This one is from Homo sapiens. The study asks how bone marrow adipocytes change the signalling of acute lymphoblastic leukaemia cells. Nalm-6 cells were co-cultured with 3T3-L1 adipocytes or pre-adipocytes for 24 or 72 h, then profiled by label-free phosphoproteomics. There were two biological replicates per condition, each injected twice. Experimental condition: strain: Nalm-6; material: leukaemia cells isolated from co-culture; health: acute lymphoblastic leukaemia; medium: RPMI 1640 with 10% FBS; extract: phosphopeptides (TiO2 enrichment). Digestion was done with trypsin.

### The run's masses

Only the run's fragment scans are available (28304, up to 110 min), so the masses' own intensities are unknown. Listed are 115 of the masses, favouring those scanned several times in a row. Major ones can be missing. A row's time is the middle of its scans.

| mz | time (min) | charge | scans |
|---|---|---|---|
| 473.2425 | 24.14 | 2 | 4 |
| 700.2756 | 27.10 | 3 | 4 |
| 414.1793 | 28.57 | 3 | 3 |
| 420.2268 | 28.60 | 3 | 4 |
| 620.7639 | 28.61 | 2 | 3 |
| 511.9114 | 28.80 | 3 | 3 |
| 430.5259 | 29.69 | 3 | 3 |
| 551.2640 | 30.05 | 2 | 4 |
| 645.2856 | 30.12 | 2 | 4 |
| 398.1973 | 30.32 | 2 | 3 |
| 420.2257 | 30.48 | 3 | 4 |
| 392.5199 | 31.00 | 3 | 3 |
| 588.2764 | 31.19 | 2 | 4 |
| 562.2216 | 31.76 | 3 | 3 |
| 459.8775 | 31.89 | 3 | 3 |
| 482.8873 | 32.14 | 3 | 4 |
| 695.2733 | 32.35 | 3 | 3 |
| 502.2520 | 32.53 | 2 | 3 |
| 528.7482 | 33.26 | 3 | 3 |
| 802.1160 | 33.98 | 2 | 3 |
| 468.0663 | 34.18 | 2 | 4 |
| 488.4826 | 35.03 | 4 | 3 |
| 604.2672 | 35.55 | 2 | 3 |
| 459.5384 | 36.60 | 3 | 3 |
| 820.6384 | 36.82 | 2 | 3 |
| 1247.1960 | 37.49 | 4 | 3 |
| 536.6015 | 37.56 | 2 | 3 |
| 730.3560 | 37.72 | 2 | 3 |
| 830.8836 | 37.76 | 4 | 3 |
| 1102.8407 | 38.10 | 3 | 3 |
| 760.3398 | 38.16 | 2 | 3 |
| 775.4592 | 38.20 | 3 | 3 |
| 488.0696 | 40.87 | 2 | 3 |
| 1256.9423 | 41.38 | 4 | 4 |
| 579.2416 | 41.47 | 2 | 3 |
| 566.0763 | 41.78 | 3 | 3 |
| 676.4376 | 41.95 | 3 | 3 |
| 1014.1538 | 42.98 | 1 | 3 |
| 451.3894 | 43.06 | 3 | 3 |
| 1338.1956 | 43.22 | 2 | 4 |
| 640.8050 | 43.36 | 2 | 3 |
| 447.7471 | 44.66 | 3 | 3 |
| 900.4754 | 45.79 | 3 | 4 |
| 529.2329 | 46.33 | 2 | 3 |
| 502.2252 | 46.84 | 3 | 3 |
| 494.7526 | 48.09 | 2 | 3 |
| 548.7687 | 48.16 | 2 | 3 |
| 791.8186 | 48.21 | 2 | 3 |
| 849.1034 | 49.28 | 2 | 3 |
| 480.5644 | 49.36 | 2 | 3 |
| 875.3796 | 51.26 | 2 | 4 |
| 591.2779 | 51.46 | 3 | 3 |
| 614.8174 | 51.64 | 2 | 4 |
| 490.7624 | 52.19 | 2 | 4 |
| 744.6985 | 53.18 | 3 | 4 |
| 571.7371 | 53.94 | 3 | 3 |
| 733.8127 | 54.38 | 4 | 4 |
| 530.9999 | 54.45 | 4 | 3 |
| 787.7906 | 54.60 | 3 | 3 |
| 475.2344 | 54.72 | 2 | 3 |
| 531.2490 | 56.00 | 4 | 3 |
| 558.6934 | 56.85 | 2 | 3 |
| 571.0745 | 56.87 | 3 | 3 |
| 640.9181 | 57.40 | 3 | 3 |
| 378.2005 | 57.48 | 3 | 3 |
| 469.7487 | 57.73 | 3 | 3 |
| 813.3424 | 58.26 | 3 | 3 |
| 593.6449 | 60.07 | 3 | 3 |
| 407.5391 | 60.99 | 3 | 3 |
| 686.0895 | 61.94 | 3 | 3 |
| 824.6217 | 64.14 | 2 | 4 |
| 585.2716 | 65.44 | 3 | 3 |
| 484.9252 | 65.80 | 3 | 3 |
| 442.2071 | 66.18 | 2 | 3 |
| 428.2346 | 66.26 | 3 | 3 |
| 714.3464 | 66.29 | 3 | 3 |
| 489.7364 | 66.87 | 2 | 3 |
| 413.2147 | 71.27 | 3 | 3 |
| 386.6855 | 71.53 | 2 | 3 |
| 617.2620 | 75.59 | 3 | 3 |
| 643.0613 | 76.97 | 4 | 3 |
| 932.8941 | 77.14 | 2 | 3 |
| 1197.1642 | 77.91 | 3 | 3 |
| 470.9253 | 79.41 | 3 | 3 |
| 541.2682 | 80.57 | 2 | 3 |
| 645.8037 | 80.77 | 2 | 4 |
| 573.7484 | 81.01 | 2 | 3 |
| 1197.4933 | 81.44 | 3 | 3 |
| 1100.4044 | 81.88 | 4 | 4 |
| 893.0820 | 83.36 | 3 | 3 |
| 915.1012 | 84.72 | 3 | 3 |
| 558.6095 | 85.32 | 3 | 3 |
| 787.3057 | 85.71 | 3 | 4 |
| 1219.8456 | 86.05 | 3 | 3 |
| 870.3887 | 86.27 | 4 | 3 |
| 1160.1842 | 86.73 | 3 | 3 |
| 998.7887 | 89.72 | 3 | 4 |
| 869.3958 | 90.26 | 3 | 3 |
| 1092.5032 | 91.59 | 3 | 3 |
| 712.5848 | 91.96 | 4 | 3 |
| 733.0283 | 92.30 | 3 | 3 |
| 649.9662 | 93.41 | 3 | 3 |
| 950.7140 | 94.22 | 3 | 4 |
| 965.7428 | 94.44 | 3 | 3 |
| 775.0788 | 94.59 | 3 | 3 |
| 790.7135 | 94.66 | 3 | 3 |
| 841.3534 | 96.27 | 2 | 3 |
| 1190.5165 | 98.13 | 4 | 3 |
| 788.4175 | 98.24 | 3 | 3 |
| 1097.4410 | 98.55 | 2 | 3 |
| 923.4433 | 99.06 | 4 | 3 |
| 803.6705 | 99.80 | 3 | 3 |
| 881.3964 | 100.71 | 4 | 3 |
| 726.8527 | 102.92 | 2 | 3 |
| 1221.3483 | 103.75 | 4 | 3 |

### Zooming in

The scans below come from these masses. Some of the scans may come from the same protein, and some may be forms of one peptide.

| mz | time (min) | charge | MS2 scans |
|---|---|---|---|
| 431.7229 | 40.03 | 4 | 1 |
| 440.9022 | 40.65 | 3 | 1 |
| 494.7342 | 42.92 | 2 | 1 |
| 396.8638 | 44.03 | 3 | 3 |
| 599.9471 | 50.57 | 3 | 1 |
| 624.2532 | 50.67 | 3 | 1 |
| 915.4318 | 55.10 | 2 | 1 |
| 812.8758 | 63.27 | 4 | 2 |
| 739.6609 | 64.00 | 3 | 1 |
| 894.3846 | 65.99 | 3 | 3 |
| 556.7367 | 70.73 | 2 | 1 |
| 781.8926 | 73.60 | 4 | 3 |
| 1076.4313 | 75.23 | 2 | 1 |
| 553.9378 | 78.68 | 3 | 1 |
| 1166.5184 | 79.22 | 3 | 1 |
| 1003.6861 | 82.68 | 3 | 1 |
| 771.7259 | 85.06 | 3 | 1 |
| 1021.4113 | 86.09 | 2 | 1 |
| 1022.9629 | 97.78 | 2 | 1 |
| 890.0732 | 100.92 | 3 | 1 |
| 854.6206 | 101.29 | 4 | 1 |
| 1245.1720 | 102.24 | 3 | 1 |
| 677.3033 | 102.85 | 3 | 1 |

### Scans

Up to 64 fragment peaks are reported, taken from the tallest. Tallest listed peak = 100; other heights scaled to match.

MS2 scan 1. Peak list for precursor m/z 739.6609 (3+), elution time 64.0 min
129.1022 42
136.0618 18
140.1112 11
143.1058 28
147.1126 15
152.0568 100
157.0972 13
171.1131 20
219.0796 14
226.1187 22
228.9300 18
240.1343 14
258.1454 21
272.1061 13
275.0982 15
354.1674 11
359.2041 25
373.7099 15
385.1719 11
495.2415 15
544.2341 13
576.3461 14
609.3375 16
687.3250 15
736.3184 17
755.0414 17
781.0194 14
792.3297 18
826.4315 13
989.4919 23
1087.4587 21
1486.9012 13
Ranked matches:
* VASMAQSAPSEAPSC[Carbamidomethyl]S[Phospho]PFGKK (fair, 80%)
* VASMAQSAPSEAPS[Phospho]C[Carbamidomethyl]SPFGKK (speculative, 10%)
The doubt is over which residue is modified.
From: 55 kDa erythrocyte membrane protein (MPP1, Q00013)
Peak assignments for the leading candidate: 147.11 y1, 576.35 y5, 1087.46 y9, 544.23 y9++, 736.32 y13++, 171.11 b2, 258.15 b3, 129.10 y1-H2O, 989.49 y9-H3PO4, 495.24 y9-H3PO4++, 687.33 y13-H3PO4++, 240.13 b3-H2O, 385.17 internal APSE

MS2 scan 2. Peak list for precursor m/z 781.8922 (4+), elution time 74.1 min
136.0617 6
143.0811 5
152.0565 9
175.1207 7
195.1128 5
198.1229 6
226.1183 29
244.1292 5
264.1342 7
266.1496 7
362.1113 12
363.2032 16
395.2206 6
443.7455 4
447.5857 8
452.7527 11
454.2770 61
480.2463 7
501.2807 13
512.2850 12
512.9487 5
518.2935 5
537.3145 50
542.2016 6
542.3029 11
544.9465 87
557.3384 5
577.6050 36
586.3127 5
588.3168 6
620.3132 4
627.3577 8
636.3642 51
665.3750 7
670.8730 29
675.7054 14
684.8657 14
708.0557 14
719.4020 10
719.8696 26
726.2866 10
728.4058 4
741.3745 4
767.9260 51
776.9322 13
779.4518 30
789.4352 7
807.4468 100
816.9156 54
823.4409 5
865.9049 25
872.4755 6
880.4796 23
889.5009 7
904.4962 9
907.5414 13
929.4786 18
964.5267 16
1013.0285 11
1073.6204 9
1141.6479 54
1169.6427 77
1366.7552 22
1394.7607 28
Ranked matches:
* AATAARPPAPPPAPQPPS[Phospho]PTPS[Phospho]PPRPTLAR (good, 85%)
From: Proline-rich AKT1 substrate 1 (AKT1S1, Q96B36)
Peak assignments: 175.12 y1, 557.34 y5, 907.54 y8, 454.28 y8++, 865.90 y15++, 577.61 y15+++, 143.08 b2, 244.13 b3, 542.30 b6, 807.45 b9, 904.50 b10, 452.75 b10++, 501.28 b11++, 1169.64 b13, 1394.76 b15, 1073.62 y10-H3PO4, 537.31 y10-H3PO4++, 636.36 y12-H3PO4++, 719.87 y13-H3PO4++, 816.92 y15-H3PO4++, 929.48 y17-H3PO4++, 226.12 b3-H2O, 789.44 b9-H2O, 395.22 b9-H2O++, 443.75 b10-H2O++, 779.45 a9, 1141.65 a13, 1366.76 a15, 195.11 internal PP, 266.15 internal PPA, 362.11 internal PPS[Phospho], 363.20 internal PPAP, 588.32 internal PPPAPQ

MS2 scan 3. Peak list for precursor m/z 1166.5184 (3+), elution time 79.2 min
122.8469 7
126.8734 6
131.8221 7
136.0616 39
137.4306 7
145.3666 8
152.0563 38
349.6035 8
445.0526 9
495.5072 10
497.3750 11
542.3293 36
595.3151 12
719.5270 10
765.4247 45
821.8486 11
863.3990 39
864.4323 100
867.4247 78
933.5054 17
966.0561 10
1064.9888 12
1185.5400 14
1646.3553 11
Ranked matches:
* SRPEAVSHPLNTVTEDMYTNGS[Phospho]PAPGS[Phospho]PAQVK (tentative, 50%)
* SRPEAVSHPLNTVTEDMYT[Phospho]NGSPAPGS[Phospho]PAQVK (speculative, 5%)
The doubt is over which residue is modified.
From: 55 kDa erythrocyte membrane protein (MPP1, Q00013), if the peptide is right
Peak assignments for the leading candidate: 542.33 y5, 863.40 y8, 864.43 b8, 867.42 b16++, 1064.99 b19++, 765.42 y8-H3PO4, 933.51 y10-H3PO4

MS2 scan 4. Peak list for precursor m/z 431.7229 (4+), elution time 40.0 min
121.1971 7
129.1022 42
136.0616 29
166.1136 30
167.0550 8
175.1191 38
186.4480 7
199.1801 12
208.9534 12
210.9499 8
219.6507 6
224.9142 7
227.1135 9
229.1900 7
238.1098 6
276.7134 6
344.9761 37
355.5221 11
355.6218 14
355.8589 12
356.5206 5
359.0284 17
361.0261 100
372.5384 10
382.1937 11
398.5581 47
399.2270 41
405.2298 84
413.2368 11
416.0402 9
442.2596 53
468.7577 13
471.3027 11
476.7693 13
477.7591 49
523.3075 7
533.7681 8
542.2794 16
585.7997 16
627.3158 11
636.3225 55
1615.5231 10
Ranked matches: unknown

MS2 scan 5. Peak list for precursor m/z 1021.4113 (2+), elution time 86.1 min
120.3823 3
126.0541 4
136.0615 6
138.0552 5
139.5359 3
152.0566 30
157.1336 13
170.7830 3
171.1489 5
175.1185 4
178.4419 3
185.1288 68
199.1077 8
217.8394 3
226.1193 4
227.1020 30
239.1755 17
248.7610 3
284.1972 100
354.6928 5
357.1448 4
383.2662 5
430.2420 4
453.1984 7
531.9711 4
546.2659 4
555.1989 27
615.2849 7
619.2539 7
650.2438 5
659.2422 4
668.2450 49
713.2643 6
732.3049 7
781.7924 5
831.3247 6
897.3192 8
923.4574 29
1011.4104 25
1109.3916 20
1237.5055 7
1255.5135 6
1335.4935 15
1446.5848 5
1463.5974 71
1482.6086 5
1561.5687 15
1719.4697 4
Ranked matches:
* ALVVPEPEPDS[Phospho]DS[Phospho]NQER (firm, 99%)
From: E3 ubiquitin-protein ligase BRE1A (RNF20, Q5VTR2)
Peak assignments: 175.12 y1, 546.27 y4, 713.26 y5, 185.13 b2, 284.20 b3, 383.27 b4, 615.28 y5-H3PO4, 897.32 y7-H3PO4, 1109.39 y9-H3PO4, 555.20 y9-H3PO4++, 1335.49 y11-H3PO4, 668.25 y11-H3PO4++, 1561.57 y13-H3PO4, 157.13 a2, 199.11 internal PE-CO, 227.10 internal PE, 453.20 internal PEPE

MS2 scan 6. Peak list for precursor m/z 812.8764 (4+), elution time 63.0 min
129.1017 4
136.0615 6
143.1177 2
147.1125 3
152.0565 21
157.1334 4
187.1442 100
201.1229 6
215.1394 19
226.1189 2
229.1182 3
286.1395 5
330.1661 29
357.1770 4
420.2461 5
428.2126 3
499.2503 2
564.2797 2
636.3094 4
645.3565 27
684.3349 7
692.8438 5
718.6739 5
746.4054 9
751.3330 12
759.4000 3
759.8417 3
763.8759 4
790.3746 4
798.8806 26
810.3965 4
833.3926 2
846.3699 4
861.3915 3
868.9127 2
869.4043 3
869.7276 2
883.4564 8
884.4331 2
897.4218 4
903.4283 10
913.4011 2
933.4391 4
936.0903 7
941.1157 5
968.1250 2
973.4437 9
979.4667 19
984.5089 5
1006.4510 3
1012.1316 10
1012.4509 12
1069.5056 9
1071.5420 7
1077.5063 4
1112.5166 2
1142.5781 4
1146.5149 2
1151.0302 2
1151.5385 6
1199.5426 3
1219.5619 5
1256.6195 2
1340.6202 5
Ranked matches:
* TIDLGAAAHYTGDKAS[Phospho]PDQNASTHTPQSSVK (firm, 99%)
From: Clathrin interactor 1 (CLINT1, Q14677)
Peak assignments: 147.11 y1, 420.25 y4, 645.36 y6, 746.41 y7, 883.46 y8, 984.51 y9, 1071.54 y10, 1142.58 y11, 1256.62 y12, 692.84 y13++, 798.88 y15++, 869.73 y24+++, 936.09 y27+++, 1012.13 y29+++, 215.14 b2, 330.17 b3, 129.10 y1-H2O, 684.33 y13-NH3++, 790.37 y15-NH3++, 833.39 y16-H3PO4++, 868.91 y17-H3PO4++, 973.44 y18-NH3++, 1069.51 y21-H3PO4++, 1151.03 y22-H3PO4++, 1219.56 y23-H3PO4++, 187.14 a2, 201.12 internal ID-CO, 226.12 internal PQ, 229.12 internal ID, 286.14 internal DLG, 357.18 internal DLGA, 499.25 internal PQSSV

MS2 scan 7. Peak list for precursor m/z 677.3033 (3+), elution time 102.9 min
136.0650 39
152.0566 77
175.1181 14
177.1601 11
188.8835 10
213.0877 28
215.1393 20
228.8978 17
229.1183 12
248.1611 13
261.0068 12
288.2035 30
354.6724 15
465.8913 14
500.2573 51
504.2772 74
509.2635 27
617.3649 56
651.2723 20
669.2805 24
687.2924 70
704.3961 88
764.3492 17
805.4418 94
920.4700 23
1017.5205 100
Ranked matches:
* GSGDTSS[Phospho]LIDPDTSLSELR (speculative, 30%)
* GSGDTS[Phospho]SLIDPDTSLSELR (speculative, 30%)
* GS[Phospho]GDTSSLIDPDTSLSELR (speculative, 20%)
* GSGDT[Phospho]SSLIDPDTSLSELR (speculative, 15%)
The doubt is over which residue is modified.
From: Leucine-rich repeat flightless-interacting protein 2 (LRRFIP2, Q9Y608)
Peak assignments for the leading candidate: 175.12 y1, 288.20 y2, 504.28 y4, 617.36 y5, 704.40 y6, 805.44 y7, 920.47 y8, 1017.52 y9, 509.26 y9++, 500.26 y9-H2O++, 687.29 b8-H3PO4, 213.09 internal DP, 229.12 internal ID

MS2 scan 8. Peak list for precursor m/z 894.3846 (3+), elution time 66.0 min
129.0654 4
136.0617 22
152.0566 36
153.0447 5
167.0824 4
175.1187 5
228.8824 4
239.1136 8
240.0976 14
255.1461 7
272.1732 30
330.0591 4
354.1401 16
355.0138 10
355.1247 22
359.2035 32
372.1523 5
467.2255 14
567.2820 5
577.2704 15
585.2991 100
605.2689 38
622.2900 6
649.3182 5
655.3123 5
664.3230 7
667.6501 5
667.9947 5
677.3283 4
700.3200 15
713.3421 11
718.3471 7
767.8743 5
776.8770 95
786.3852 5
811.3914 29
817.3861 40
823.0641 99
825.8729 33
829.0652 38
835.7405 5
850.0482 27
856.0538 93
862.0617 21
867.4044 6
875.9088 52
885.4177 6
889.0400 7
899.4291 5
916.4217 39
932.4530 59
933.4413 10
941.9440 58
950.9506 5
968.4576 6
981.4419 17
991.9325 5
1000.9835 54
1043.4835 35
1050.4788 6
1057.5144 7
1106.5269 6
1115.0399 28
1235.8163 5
Ranked matches:
* QQDLHLES[Phospho]PQRQPEYS[Phospho]PESPR (firm, 99%)
From: Coiled-coil domain-containing protein 86 (CCDC86, Q9H6F5)
Peak assignments: 175.12 y1, 272.17 y2, 359.20 y3, 585.30 y5, 825.87 y13++, 372.15 b3, 622.29 b5, 255.15 y2-NH3, 567.28 y5-H2O, 817.39 y7-H3PO4, 1043.48 y9-H3PO4, 664.32 y11-H3PO4++, 776.88 y13-H3PO4++, 981.44 y16-H3PO4++, 1106.53 y18-H3PO4++, 239.11 b2-H2O, 240.10 b2-NH3, 354.14 b3-H2O, 355.12 b3-NH3, 467.23 b4-H2O, 605.27 b5-NH3, 718.35 b6-NH3, 933.44 b8-H3PO4

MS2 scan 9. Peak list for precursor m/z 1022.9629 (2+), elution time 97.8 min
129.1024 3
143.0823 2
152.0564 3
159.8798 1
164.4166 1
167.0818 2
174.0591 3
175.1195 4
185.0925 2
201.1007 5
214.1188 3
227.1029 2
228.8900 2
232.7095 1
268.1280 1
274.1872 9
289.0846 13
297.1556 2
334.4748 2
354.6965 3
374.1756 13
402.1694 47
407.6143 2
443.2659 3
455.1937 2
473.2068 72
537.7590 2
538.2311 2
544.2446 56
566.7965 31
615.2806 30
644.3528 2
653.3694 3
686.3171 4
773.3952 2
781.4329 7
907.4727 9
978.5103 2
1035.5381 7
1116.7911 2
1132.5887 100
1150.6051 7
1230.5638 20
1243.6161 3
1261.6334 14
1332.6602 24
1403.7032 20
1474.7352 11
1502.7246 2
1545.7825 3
Ranked matches:
* [Acetyl]-MDLAAAAEPGAGS[Phospho]QHLEVR (firm, 99%)
From: DNA replication licensing factor MCM6 (MCM6, Q14566)
Peak assignments: 175.12 y1, 274.19 y2, 653.37 y5, 781.43 y6, 1230.56 y11, 174.06 b1, 289.08 b2, 402.17 b3, 473.21 b4, 544.24 b5, 615.28 b6, 686.32 b7, 907.47 y8-H3PO4, 978.51 y9-H3PO4, 1035.54 y10-H3PO4, 1132.59 y11-H3PO4, 566.80 y11-H3PO4++, 1261.63 y12-H3PO4, 1332.66 y13-H3PO4, 1403.70 y14-H3PO4, 1474.74 y15-H3PO4, 1545.78 y16-H3PO4, 773.40 y16-H3PO4++, 455.19 b4-H2O, 374.18 a3, 143.08 internal AA, 214.12 internal AAA, 227.10 internal EP

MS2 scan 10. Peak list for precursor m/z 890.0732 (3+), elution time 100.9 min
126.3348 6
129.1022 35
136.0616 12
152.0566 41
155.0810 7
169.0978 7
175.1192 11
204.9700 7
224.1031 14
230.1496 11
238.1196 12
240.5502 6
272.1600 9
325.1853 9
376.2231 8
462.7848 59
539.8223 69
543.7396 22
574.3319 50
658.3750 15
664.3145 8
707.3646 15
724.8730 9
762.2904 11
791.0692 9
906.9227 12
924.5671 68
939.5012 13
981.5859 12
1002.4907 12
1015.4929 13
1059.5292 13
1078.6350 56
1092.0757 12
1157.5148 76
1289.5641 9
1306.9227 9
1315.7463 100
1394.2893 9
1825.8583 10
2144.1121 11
Ranked matches:
* GSGRS[Phospho]S[Phospho]PAPNLAPAS[Phospho]PGPAQLQLVR (tentative, 40%)
* GS[Phospho]GRSS[Phospho]PAPNLAPAS[Phospho]PGPAQLQLVR (speculative, 35%)
* GS[Phospho]GRS[Phospho]SPAPNLAPAS[Phospho]PGPAQLQLVR (speculative, 10%)
The doubt is over which residue is modified.
From: KN motif and ankyrin repeat domain-containing protein 3 (KANK3, Q6NY19)
Peak assignments for the leading candidate: 175.12 y1, 924.57 y8, 462.78 y8++, 981.59 y9, 1078.64 y10, 539.82 y10++, 707.36 y13++, 574.33 y11-H3PO4++, 1315.75 y13-H3PO4, 658.38 y13-H3PO4++, 762.29 b8-H3PO4, 543.74 b11-H3PO4++, 1157.51 b12-H3PO4, 155.08 internal PG, 169.10 internal PA, 325.19 internal PNL

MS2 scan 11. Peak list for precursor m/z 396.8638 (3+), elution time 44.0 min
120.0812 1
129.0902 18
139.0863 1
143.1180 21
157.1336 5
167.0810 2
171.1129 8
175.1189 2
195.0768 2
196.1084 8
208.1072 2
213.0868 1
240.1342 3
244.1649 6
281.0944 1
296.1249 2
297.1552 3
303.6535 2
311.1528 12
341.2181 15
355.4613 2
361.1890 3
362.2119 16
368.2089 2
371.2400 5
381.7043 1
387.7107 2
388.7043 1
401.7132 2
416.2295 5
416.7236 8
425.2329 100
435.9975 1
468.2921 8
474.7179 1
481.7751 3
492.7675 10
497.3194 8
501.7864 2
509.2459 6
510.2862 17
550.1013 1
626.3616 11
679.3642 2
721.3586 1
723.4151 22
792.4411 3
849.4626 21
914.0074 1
Ranked matches:
* AGLGS[Phospho]PERPPK (firm, 99%)
From: Coiled-coil domain-containing protein 86 (CCDC86, Q9H6F5)
Peak assignments: 244.16 y2, 341.22 y3, 171.11 y3++, 497.32 y4, 626.36 y5, 723.42 y6, 362.21 y6++, 792.44 y7-H3PO4, 849.46 y8-H3PO4, 425.23 y8-H3PO4++, 481.78 y9-H3PO4++, 510.29 y10-H3PO4++

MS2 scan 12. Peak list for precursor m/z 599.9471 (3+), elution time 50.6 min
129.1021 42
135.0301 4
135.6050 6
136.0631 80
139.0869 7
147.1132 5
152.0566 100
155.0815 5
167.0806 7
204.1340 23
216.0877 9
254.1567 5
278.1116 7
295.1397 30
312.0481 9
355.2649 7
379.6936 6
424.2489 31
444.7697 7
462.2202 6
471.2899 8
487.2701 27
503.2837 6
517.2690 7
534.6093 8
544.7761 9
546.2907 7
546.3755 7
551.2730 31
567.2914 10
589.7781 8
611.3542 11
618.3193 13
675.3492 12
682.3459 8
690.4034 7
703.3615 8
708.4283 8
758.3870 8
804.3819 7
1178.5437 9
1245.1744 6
Ranked matches:
* S[Phospho]PQVKPASTM[Oxidation]GM[Oxidation]GPLGK (firm, 99%)
From: Treacle protein (TCOF1, Q13428)
Peak assignments: 147.11 y1, 204.13 y2, 471.29 y5, 618.32 y6, 675.35 y7, 462.22 y9++, 1178.54 y12, 589.78 y12++, 703.36 y14++, 129.10 y1-H2O, 611.35 y7-CH4SO, 758.39 y15-H2O++, 167.08 b2-H3PO4, 295.14 b3-H3PO4, 690.40 b7-H3PO4, 567.29 parent-H3PO4+++

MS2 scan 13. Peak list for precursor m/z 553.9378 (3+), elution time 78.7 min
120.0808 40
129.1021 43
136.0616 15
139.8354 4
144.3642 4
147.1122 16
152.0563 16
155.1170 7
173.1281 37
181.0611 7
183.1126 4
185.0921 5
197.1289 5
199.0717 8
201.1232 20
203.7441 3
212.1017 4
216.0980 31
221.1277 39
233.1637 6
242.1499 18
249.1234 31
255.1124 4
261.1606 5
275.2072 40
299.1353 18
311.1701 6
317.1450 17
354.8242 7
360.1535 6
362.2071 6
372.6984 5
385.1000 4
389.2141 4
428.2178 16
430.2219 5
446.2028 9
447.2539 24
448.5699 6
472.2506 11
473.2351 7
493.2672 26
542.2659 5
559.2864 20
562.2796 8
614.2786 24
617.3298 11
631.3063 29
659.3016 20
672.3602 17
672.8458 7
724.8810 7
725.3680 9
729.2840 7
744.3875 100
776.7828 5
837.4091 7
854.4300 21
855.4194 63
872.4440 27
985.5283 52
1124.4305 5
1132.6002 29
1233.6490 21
Ranked matches:
* LSQTFLQLS[Phospho]DGDKK (firm, 99%)
From: Dedicator of cytokinesis protein 2 (DOCK2, Q92608)
Peak assignments: 147.11 y1, 275.21 y2, 447.25 y4, 562.28 y5, 729.28 y6, 542.27 y9++, 201.12 b2, 430.22 b4, 129.10 y1-H2O, 631.31 y6-H3PO4, 744.39 y7-H3PO4, 372.70 y7-H3PO4++, 872.44 y8-H3PO4, 985.53 y9-H3PO4, 493.27 y9-H3PO4++, 1132.60 y10-H3PO4, 1233.65 y11-H3PO4, 617.33 y11-H3PO4++, 724.88 y13-H3PO4++, 183.11 b2-H2O, 311.17 b3-H2O, 559.29 b5-H2O, 672.36 b6-H2O, 173.13 a2, 216.10 internal SQ, 221.13 internal TF-CO, 233.16 internal FL-CO, 242.15 internal LQ, 249.12 internal TF, 261.16 internal FL, 299.14 internal SQT-H2O, 317.15 internal SQT, 362.21 internal TFL, 389.21 internal FLQ, 120.08 immonium F

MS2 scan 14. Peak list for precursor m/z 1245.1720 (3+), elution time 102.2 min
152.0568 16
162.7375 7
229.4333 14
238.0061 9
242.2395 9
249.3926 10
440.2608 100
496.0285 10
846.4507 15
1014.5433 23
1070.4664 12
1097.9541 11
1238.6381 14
Ranked matches:
* DQS[Phospho]PPEDSGESEADLEC[Carbamidomethyl]S[Phospho]FAAIHSPAPPPDPAPR (speculative, 15%)
* DQS[Phospho]PPEDSGES[Phospho]EADLEC[Carbamidomethyl]SFAAIHSPAPPPDPAPR (speculative, 10%)
* DQS[Phospho]PPEDS[Phospho]GESEADLEC[Carbamidomethyl]SFAAIHSPAPPPDPAPR (speculative, 10%)
* DQS[Phospho]PPEDSGESEADLEC[Carbamidomethyl]SFAAIHS[Phospho]PAPPPDPAPR (speculative, 5%)
The doubt is over which residue is modified.
From: WD repeat-containing protein 62 (WDR62, O43379), if the peptide is right
Peak assignments for the leading candidate: 440.26 y4, 846.45 y8, 1014.54 y10, 1238.64 y12

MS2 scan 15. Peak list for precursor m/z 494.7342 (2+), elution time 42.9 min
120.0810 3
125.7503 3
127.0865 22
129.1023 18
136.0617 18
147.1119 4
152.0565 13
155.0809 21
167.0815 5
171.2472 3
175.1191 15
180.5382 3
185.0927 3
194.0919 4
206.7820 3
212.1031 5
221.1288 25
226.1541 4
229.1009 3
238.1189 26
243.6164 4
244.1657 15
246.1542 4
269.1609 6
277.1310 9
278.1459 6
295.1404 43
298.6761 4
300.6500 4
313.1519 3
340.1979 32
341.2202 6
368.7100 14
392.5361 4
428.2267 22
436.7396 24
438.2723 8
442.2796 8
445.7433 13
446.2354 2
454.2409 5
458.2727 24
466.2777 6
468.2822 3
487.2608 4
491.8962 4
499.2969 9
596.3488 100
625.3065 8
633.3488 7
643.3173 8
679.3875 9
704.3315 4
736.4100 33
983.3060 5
Ranked matches:
* GPGT[Phospho]PGPVAR (firm, 99%)
From: ADP-ribosylation factor-like protein 6-interacting protein 6 (ARL6IP6, Q8N6S5)
Peak assignments: 175.12 y1, 246.15 y2, 442.28 y4, 499.30 y5, 596.35 y6, 298.68 y6++, 155.08 b2, 212.10 b3, 679.39 y7-H3PO4, 340.20 y7-H3PO4++, 736.41 y8-H3PO4, 368.71 y8-H3PO4++, 194.09 b3-H2O, 295.14 b4-H3PO4, 127.09 a2, 445.74 parent-H3PO4++

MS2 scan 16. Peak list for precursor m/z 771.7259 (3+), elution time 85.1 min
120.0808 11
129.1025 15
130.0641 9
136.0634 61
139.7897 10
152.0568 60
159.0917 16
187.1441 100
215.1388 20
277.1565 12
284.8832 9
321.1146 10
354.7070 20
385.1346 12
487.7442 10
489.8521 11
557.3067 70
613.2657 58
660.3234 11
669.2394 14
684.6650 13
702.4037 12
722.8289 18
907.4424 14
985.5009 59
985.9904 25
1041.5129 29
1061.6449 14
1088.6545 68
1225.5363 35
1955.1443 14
Ranked matches:
* TLEPVRPPVVPNDY[Phospho]VPSPTR (tentative, 60%)
From: Abl interactor 2 (ABI2, Q9NYB9), if the peptide is right
Peak assignments: 557.31 y5, 1225.54 y10, 613.27 y10++, 985.50 y17++, 215.14 b2, 1088.65 b10, 1041.51 y18-NH3++, 187.14 a2

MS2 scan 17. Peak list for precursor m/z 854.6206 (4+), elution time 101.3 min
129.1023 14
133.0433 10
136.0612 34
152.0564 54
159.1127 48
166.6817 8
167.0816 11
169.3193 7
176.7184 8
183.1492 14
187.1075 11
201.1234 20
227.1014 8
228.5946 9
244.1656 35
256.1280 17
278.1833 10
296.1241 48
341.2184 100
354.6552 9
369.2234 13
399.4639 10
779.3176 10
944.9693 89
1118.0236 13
Ranked matches:
* SVS[Phospho]PESNDSISEELNHFKPIVC[Carbamidomethyl]SPC[Carbamidomethyl]T[Phospho]PPK (speculative, 30%)
* SVS[Phospho]PESNDSISEELNHFKPIVC[Carbamidomethyl]S[Phospho]PC[Carbamidomethyl]TPPK (speculative, 10%)
* SVSPESNDSISEELNHFKPIVC[Carbamidomethyl]S[Phospho]PC[Carbamidomethyl]T[Phospho]PPK (speculative, 10%)
The doubt is over which residue is modified.
From: E3 ubiquitin-protein ligase RNF169 (RNF169, Q8NCN4), if the peptide is right
Peak assignments for the leading candidate: 244.17 y2, 341.22 y3, 779.32 y6, 187.11 b2, 129.10 y1-H2O, 256.13 b3-H3PO4, 159.11 a2, 133.04 immonium C(cam)

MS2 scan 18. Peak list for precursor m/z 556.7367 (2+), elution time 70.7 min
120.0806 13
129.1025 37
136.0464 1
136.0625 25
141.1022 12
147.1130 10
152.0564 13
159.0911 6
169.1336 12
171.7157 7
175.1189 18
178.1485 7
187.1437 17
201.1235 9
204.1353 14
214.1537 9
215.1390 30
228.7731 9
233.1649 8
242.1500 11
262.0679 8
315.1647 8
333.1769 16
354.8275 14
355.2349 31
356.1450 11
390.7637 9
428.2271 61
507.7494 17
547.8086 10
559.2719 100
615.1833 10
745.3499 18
Ranked matches:
* S[Phospho]VTWPEEGK (good, 85%)
* SVT[Phospho]WPEEGK (speculative, 10%)
The doubt is over which residue is modified.
From: Serine/threonine-protein phosphatase 1 regulatory subunit 10 (PPP1R10, Q96QC0)
Peak assignments for the leading candidate: 147.11 y1, 204.14 y2, 333.18 y3, 559.27 y5, 745.35 y6, 129.10 y1-H2O, 315.16 y3-H2O, 507.75 parent-H3PO4++, 356.15 internal PEE, 159.09 immonium W

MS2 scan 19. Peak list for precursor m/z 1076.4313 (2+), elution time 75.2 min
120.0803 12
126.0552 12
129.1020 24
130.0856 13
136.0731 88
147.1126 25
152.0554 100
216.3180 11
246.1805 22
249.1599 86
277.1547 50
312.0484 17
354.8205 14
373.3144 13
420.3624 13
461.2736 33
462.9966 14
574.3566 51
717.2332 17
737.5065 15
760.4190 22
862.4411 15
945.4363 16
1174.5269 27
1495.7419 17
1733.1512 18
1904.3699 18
Ranked matches:
* YLSADSGDADDS[Phospho]DADLGSAVK (fair, 70%)
* YLSADS[Phospho]GDADDSDADLGSAVK (speculative, 10%)
* YLS[Phospho]ADSGDADDSDADLGSAVK (speculative, 5%)
The doubt is over which residue is modified.
From: Transcription termination factor 1 (TTF1, Q15361)
Peak assignments for the leading candidate: 147.11 y1, 246.18 y2, 461.27 y5, 574.36 y6, 760.42 y8, 277.15 b2, 129.10 y1-H2O, 130.09 y1-NH3, 1174.53 y12-H3PO4, 249.16 a2, 136.07 immonium Y

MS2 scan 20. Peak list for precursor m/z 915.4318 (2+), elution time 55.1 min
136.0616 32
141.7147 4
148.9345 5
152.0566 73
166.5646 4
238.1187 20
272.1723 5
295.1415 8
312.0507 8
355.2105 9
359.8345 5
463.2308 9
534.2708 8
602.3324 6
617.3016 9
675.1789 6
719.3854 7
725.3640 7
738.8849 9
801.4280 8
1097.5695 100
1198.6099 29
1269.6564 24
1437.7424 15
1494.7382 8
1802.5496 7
Ranked matches:
* S[Phospho]PAGPAATPAQAQAASTPR (good, 90%)
From: Treacle protein (TCOF1, Q13428)
Peak assignments: 272.17 y2, 602.33 y6, 801.43 y8, 1097.57 y11, 1198.61 y12, 1269.66 y13, 1437.74 y15, 719.39 y15++, 1494.74 y16, 355.21 y3-H2O, 738.88 y16-H2O++, 238.12 b3-H3PO4, 295.14 b4-H3PO4, 463.23 b6-H3PO4, 534.27 b7-H3PO4

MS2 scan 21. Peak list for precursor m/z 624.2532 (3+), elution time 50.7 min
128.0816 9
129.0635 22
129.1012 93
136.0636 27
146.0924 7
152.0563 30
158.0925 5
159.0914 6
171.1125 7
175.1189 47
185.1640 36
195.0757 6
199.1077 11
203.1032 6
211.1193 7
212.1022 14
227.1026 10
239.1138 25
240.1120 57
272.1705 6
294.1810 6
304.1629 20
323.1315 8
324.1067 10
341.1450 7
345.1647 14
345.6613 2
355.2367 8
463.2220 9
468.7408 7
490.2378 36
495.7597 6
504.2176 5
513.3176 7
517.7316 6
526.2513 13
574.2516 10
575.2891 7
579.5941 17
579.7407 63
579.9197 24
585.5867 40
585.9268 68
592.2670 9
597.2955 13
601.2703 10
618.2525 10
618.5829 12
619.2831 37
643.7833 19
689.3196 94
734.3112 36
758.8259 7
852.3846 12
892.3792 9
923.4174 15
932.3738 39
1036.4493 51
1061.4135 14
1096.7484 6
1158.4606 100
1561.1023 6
Ranked matches:
* QQTEKPES[Phospho]EDEWER (firm, 99%)
From: Pre-mRNA-splicing factor ATP-dependent RNA helicase DHX16 (DHX16, O60231)
Peak assignments: 175.12 y1, 304.16 y2, 490.24 y3, 619.28 y4, 734.31 y5, 158.09 y1-NH3, 601.27 y4-H2O, 932.37 y7-H3PO4, 1061.41 y8-H3PO4, 1158.46 y9-H3PO4, 579.74 y9-H3PO4++, 643.78 y10-H3PO4++, 758.83 y12-H3PO4++, 239.11 b2-H2O, 341.15 b3-NH3, 597.30 b5-H2O, 618.25 parent-H2O+++, 618.58 parent-NH3+++, 159.09 immonium W

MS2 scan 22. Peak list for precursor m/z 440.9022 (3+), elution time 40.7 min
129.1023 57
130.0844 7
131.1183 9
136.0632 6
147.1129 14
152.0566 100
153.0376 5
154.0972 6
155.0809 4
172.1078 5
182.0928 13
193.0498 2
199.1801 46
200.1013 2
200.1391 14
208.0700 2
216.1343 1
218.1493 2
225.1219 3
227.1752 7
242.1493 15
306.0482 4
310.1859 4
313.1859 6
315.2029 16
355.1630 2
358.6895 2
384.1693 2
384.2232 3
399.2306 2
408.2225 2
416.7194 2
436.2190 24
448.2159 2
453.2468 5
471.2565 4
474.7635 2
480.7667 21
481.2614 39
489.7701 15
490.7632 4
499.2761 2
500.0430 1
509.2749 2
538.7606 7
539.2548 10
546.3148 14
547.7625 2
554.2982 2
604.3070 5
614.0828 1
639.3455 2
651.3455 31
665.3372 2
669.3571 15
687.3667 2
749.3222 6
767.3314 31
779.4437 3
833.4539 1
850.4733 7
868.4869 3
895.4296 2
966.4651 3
Ranked matches:
* ILQAKPTSS[Phospho]PAK (fair, 65%)
* ILQAKPTS[Phospho]SPAK (speculative, 25%)
* ILQAKPT[Phospho]SSPAK (speculative, 10%)
The doubt is over which residue is modified.
From: Treacle protein (TCOF1, Q13428)
Peak assignments for the leading candidate: 147.11 y1, 218.15 y2, 315.20 y3, 767.33 y7, 384.17 y7++, 895.43 y8, 448.22 y8++, 966.47 y9, 547.76 y10++, 604.31 y11++, 227.18 b2, 129.10 y1-H2O, 130.08 y1-NH3, 200.14 y2-H2O, 384.22 y4-H3PO4, 471.26 y5-H3PO4, 669.36 y7-H3PO4, 749.32 y7-H2O, 399.23 y8-H3PO4++, 868.49 y9-H3PO4, 538.76 y10-H2O++, 539.25 y10-NH3++, 199.18 a2, 313.19 internal LQA

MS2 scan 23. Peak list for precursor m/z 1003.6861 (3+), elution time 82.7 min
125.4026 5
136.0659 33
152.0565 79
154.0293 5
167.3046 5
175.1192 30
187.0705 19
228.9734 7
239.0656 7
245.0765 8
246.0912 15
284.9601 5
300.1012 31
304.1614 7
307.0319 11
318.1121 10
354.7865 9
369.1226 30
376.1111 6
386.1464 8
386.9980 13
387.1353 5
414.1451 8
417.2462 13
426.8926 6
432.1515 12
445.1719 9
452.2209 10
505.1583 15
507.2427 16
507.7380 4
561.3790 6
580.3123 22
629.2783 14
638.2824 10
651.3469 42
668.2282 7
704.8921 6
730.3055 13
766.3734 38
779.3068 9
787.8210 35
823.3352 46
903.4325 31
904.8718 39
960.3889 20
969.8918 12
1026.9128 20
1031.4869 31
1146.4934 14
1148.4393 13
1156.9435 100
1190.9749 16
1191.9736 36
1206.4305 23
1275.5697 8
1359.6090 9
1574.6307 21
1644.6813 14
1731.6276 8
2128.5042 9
Ranked matches:
* EGMNPS[Phospho]YDEYADS[Phospho]DEDQHDAYLER (tentative, 60%)
* EGMNPSY[Phospho]DEYADS[Phospho]DEDQHDAYLER (speculative, 35%)
The doubt is over which residue is modified.
From: FACT complex subunit SSRP1 (SSRP1, Q08945)
Peak assignments for the leading candidate: 175.12 y1, 304.16 y2, 417.25 y3, 580.31 y4, 651.35 y5, 766.37 y6, 903.43 y7, 452.22 y7++, 1031.49 y8, 1275.57 y10, 638.28 y10++, 779.31 y12++, 187.07 b2, 318.11 b3, 432.15 b4, 507.24 y8-H2O++, 507.74 y8-NH3++, 629.28 y10-H2O++, 730.31 y12-H3PO4++, 1574.63 y13-H3PO4, 787.82 y13-H3PO4++, 823.34 y14-H3PO4++, 904.87 y15-H3PO4++, 1026.91 y17-H3PO4++, 300.10 b3-H2O, 414.15 b4-H2O, 245.08 internal DE, 246.09 internal MN

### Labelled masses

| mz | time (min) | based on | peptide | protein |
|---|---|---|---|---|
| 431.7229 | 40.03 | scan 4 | unknown | - |
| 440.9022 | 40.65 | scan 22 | ILQAKPTSS[Phospho]PAK (site uncertain) | TCOF1 |
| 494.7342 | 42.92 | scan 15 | GPGT[Phospho]PGPVAR | ARL6IP6 |
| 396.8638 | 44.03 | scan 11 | AGLGS[Phospho]PERPPK | CCDC86 |
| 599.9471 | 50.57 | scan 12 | S[Phospho]PQVKPASTM[Oxidation]GM[Oxidation]GPLGK | TCOF1 |
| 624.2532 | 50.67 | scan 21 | QQTEKPES[Phospho]EDEWER | DHX16 |
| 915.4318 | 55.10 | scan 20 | S[Phospho]PAGPAATPAQAQAASTPR | TCOF1 |
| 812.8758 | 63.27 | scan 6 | TIDLGAAAHYTGDKAS[Phospho]PDQNASTHTPQSSVK | CLINT1 |
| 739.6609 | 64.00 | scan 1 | VASMAQSAPSEAPSC[Carbamidomethyl]S[Phospho]PFGKK (site uncertain) | MPP1 |
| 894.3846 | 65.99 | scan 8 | QQDLHLES[Phospho]PQRQPEYS[Phospho]PESPR | CCDC86 |
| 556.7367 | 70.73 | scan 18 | S[Phospho]VTWPEEGK (site uncertain) | PPP1R10 |
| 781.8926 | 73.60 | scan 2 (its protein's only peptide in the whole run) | AATAARPPAPPPAPQPPS[Phospho]PTPS[Phospho]PPRPTLAR | AKT1S1 (rests on one peptide) |
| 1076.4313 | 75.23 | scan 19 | YLSADSGDADDS[Phospho]DADLGSAVK (site uncertain) | TTF1 |
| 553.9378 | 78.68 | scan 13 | LSQTFLQLS[Phospho]DGDKK | DOCK2 |
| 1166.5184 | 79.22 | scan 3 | SRPEAVSHPLNTVTEDMYTNGS[Phospho]PAPGS[Phospho]PAQVK (only a guess) | MPP1, if the peptide is right |
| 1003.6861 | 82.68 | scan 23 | EGMNPS[Phospho]YDEYADS[Phospho]DEDQHDAYLER (site uncertain) | SSRP1 |
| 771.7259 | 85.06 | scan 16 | TLEPVRPPVVPNDY[Phospho]VPSPTR (uncertain) | ABI2, if the peptide is right |
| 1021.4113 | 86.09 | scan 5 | ALVVPEPEPDS[Phospho]DS[Phospho]NQER | RNF20 |
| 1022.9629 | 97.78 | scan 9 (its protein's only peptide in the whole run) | [Acetyl]-MDLAAAAEPGAGS[Phospho]QHLEVR | MCM6 (rests on one peptide) |
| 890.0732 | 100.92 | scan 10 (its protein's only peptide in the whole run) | GSGRS[Phospho]S[Phospho]PAPNLAPAS[Phospho]PGPAQLQLVR (site uncertain) | KANK3 (rests on one peptide) |
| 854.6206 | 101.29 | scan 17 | SVS[Phospho]PESNDSISEELNHFKPIVC[Carbamidomethyl]SPC[Carbamidomethyl]T[Phospho]PPK (only a guess) | RNF169, if the peptide is right |
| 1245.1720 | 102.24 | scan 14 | DQS[Phospho]PPEDSGESEADLEC[Carbamidomethyl]S[Phospho]FAAIHSPAPPPDPAPR (only a guess) | WDR62, if the peptide is right |
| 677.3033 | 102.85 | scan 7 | GSGDTSS[Phospho]LIDPDTSLSELR (site uncertain) | LRRFIP2 |

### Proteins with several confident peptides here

- Scans 8 and 11: 2 peptides of Coiled-coil domain-containing protein 86 (CCDC86, Q9H6F5). These scans cover residues 54-64 and 95-115 of its 360 residues.
- Scans 12, 20 and 22: 3 peptides of Treacle protein (TCOF1, Q13428). These scans cover residues 503-519, 575-586 and 967-985 of its 1488 residues.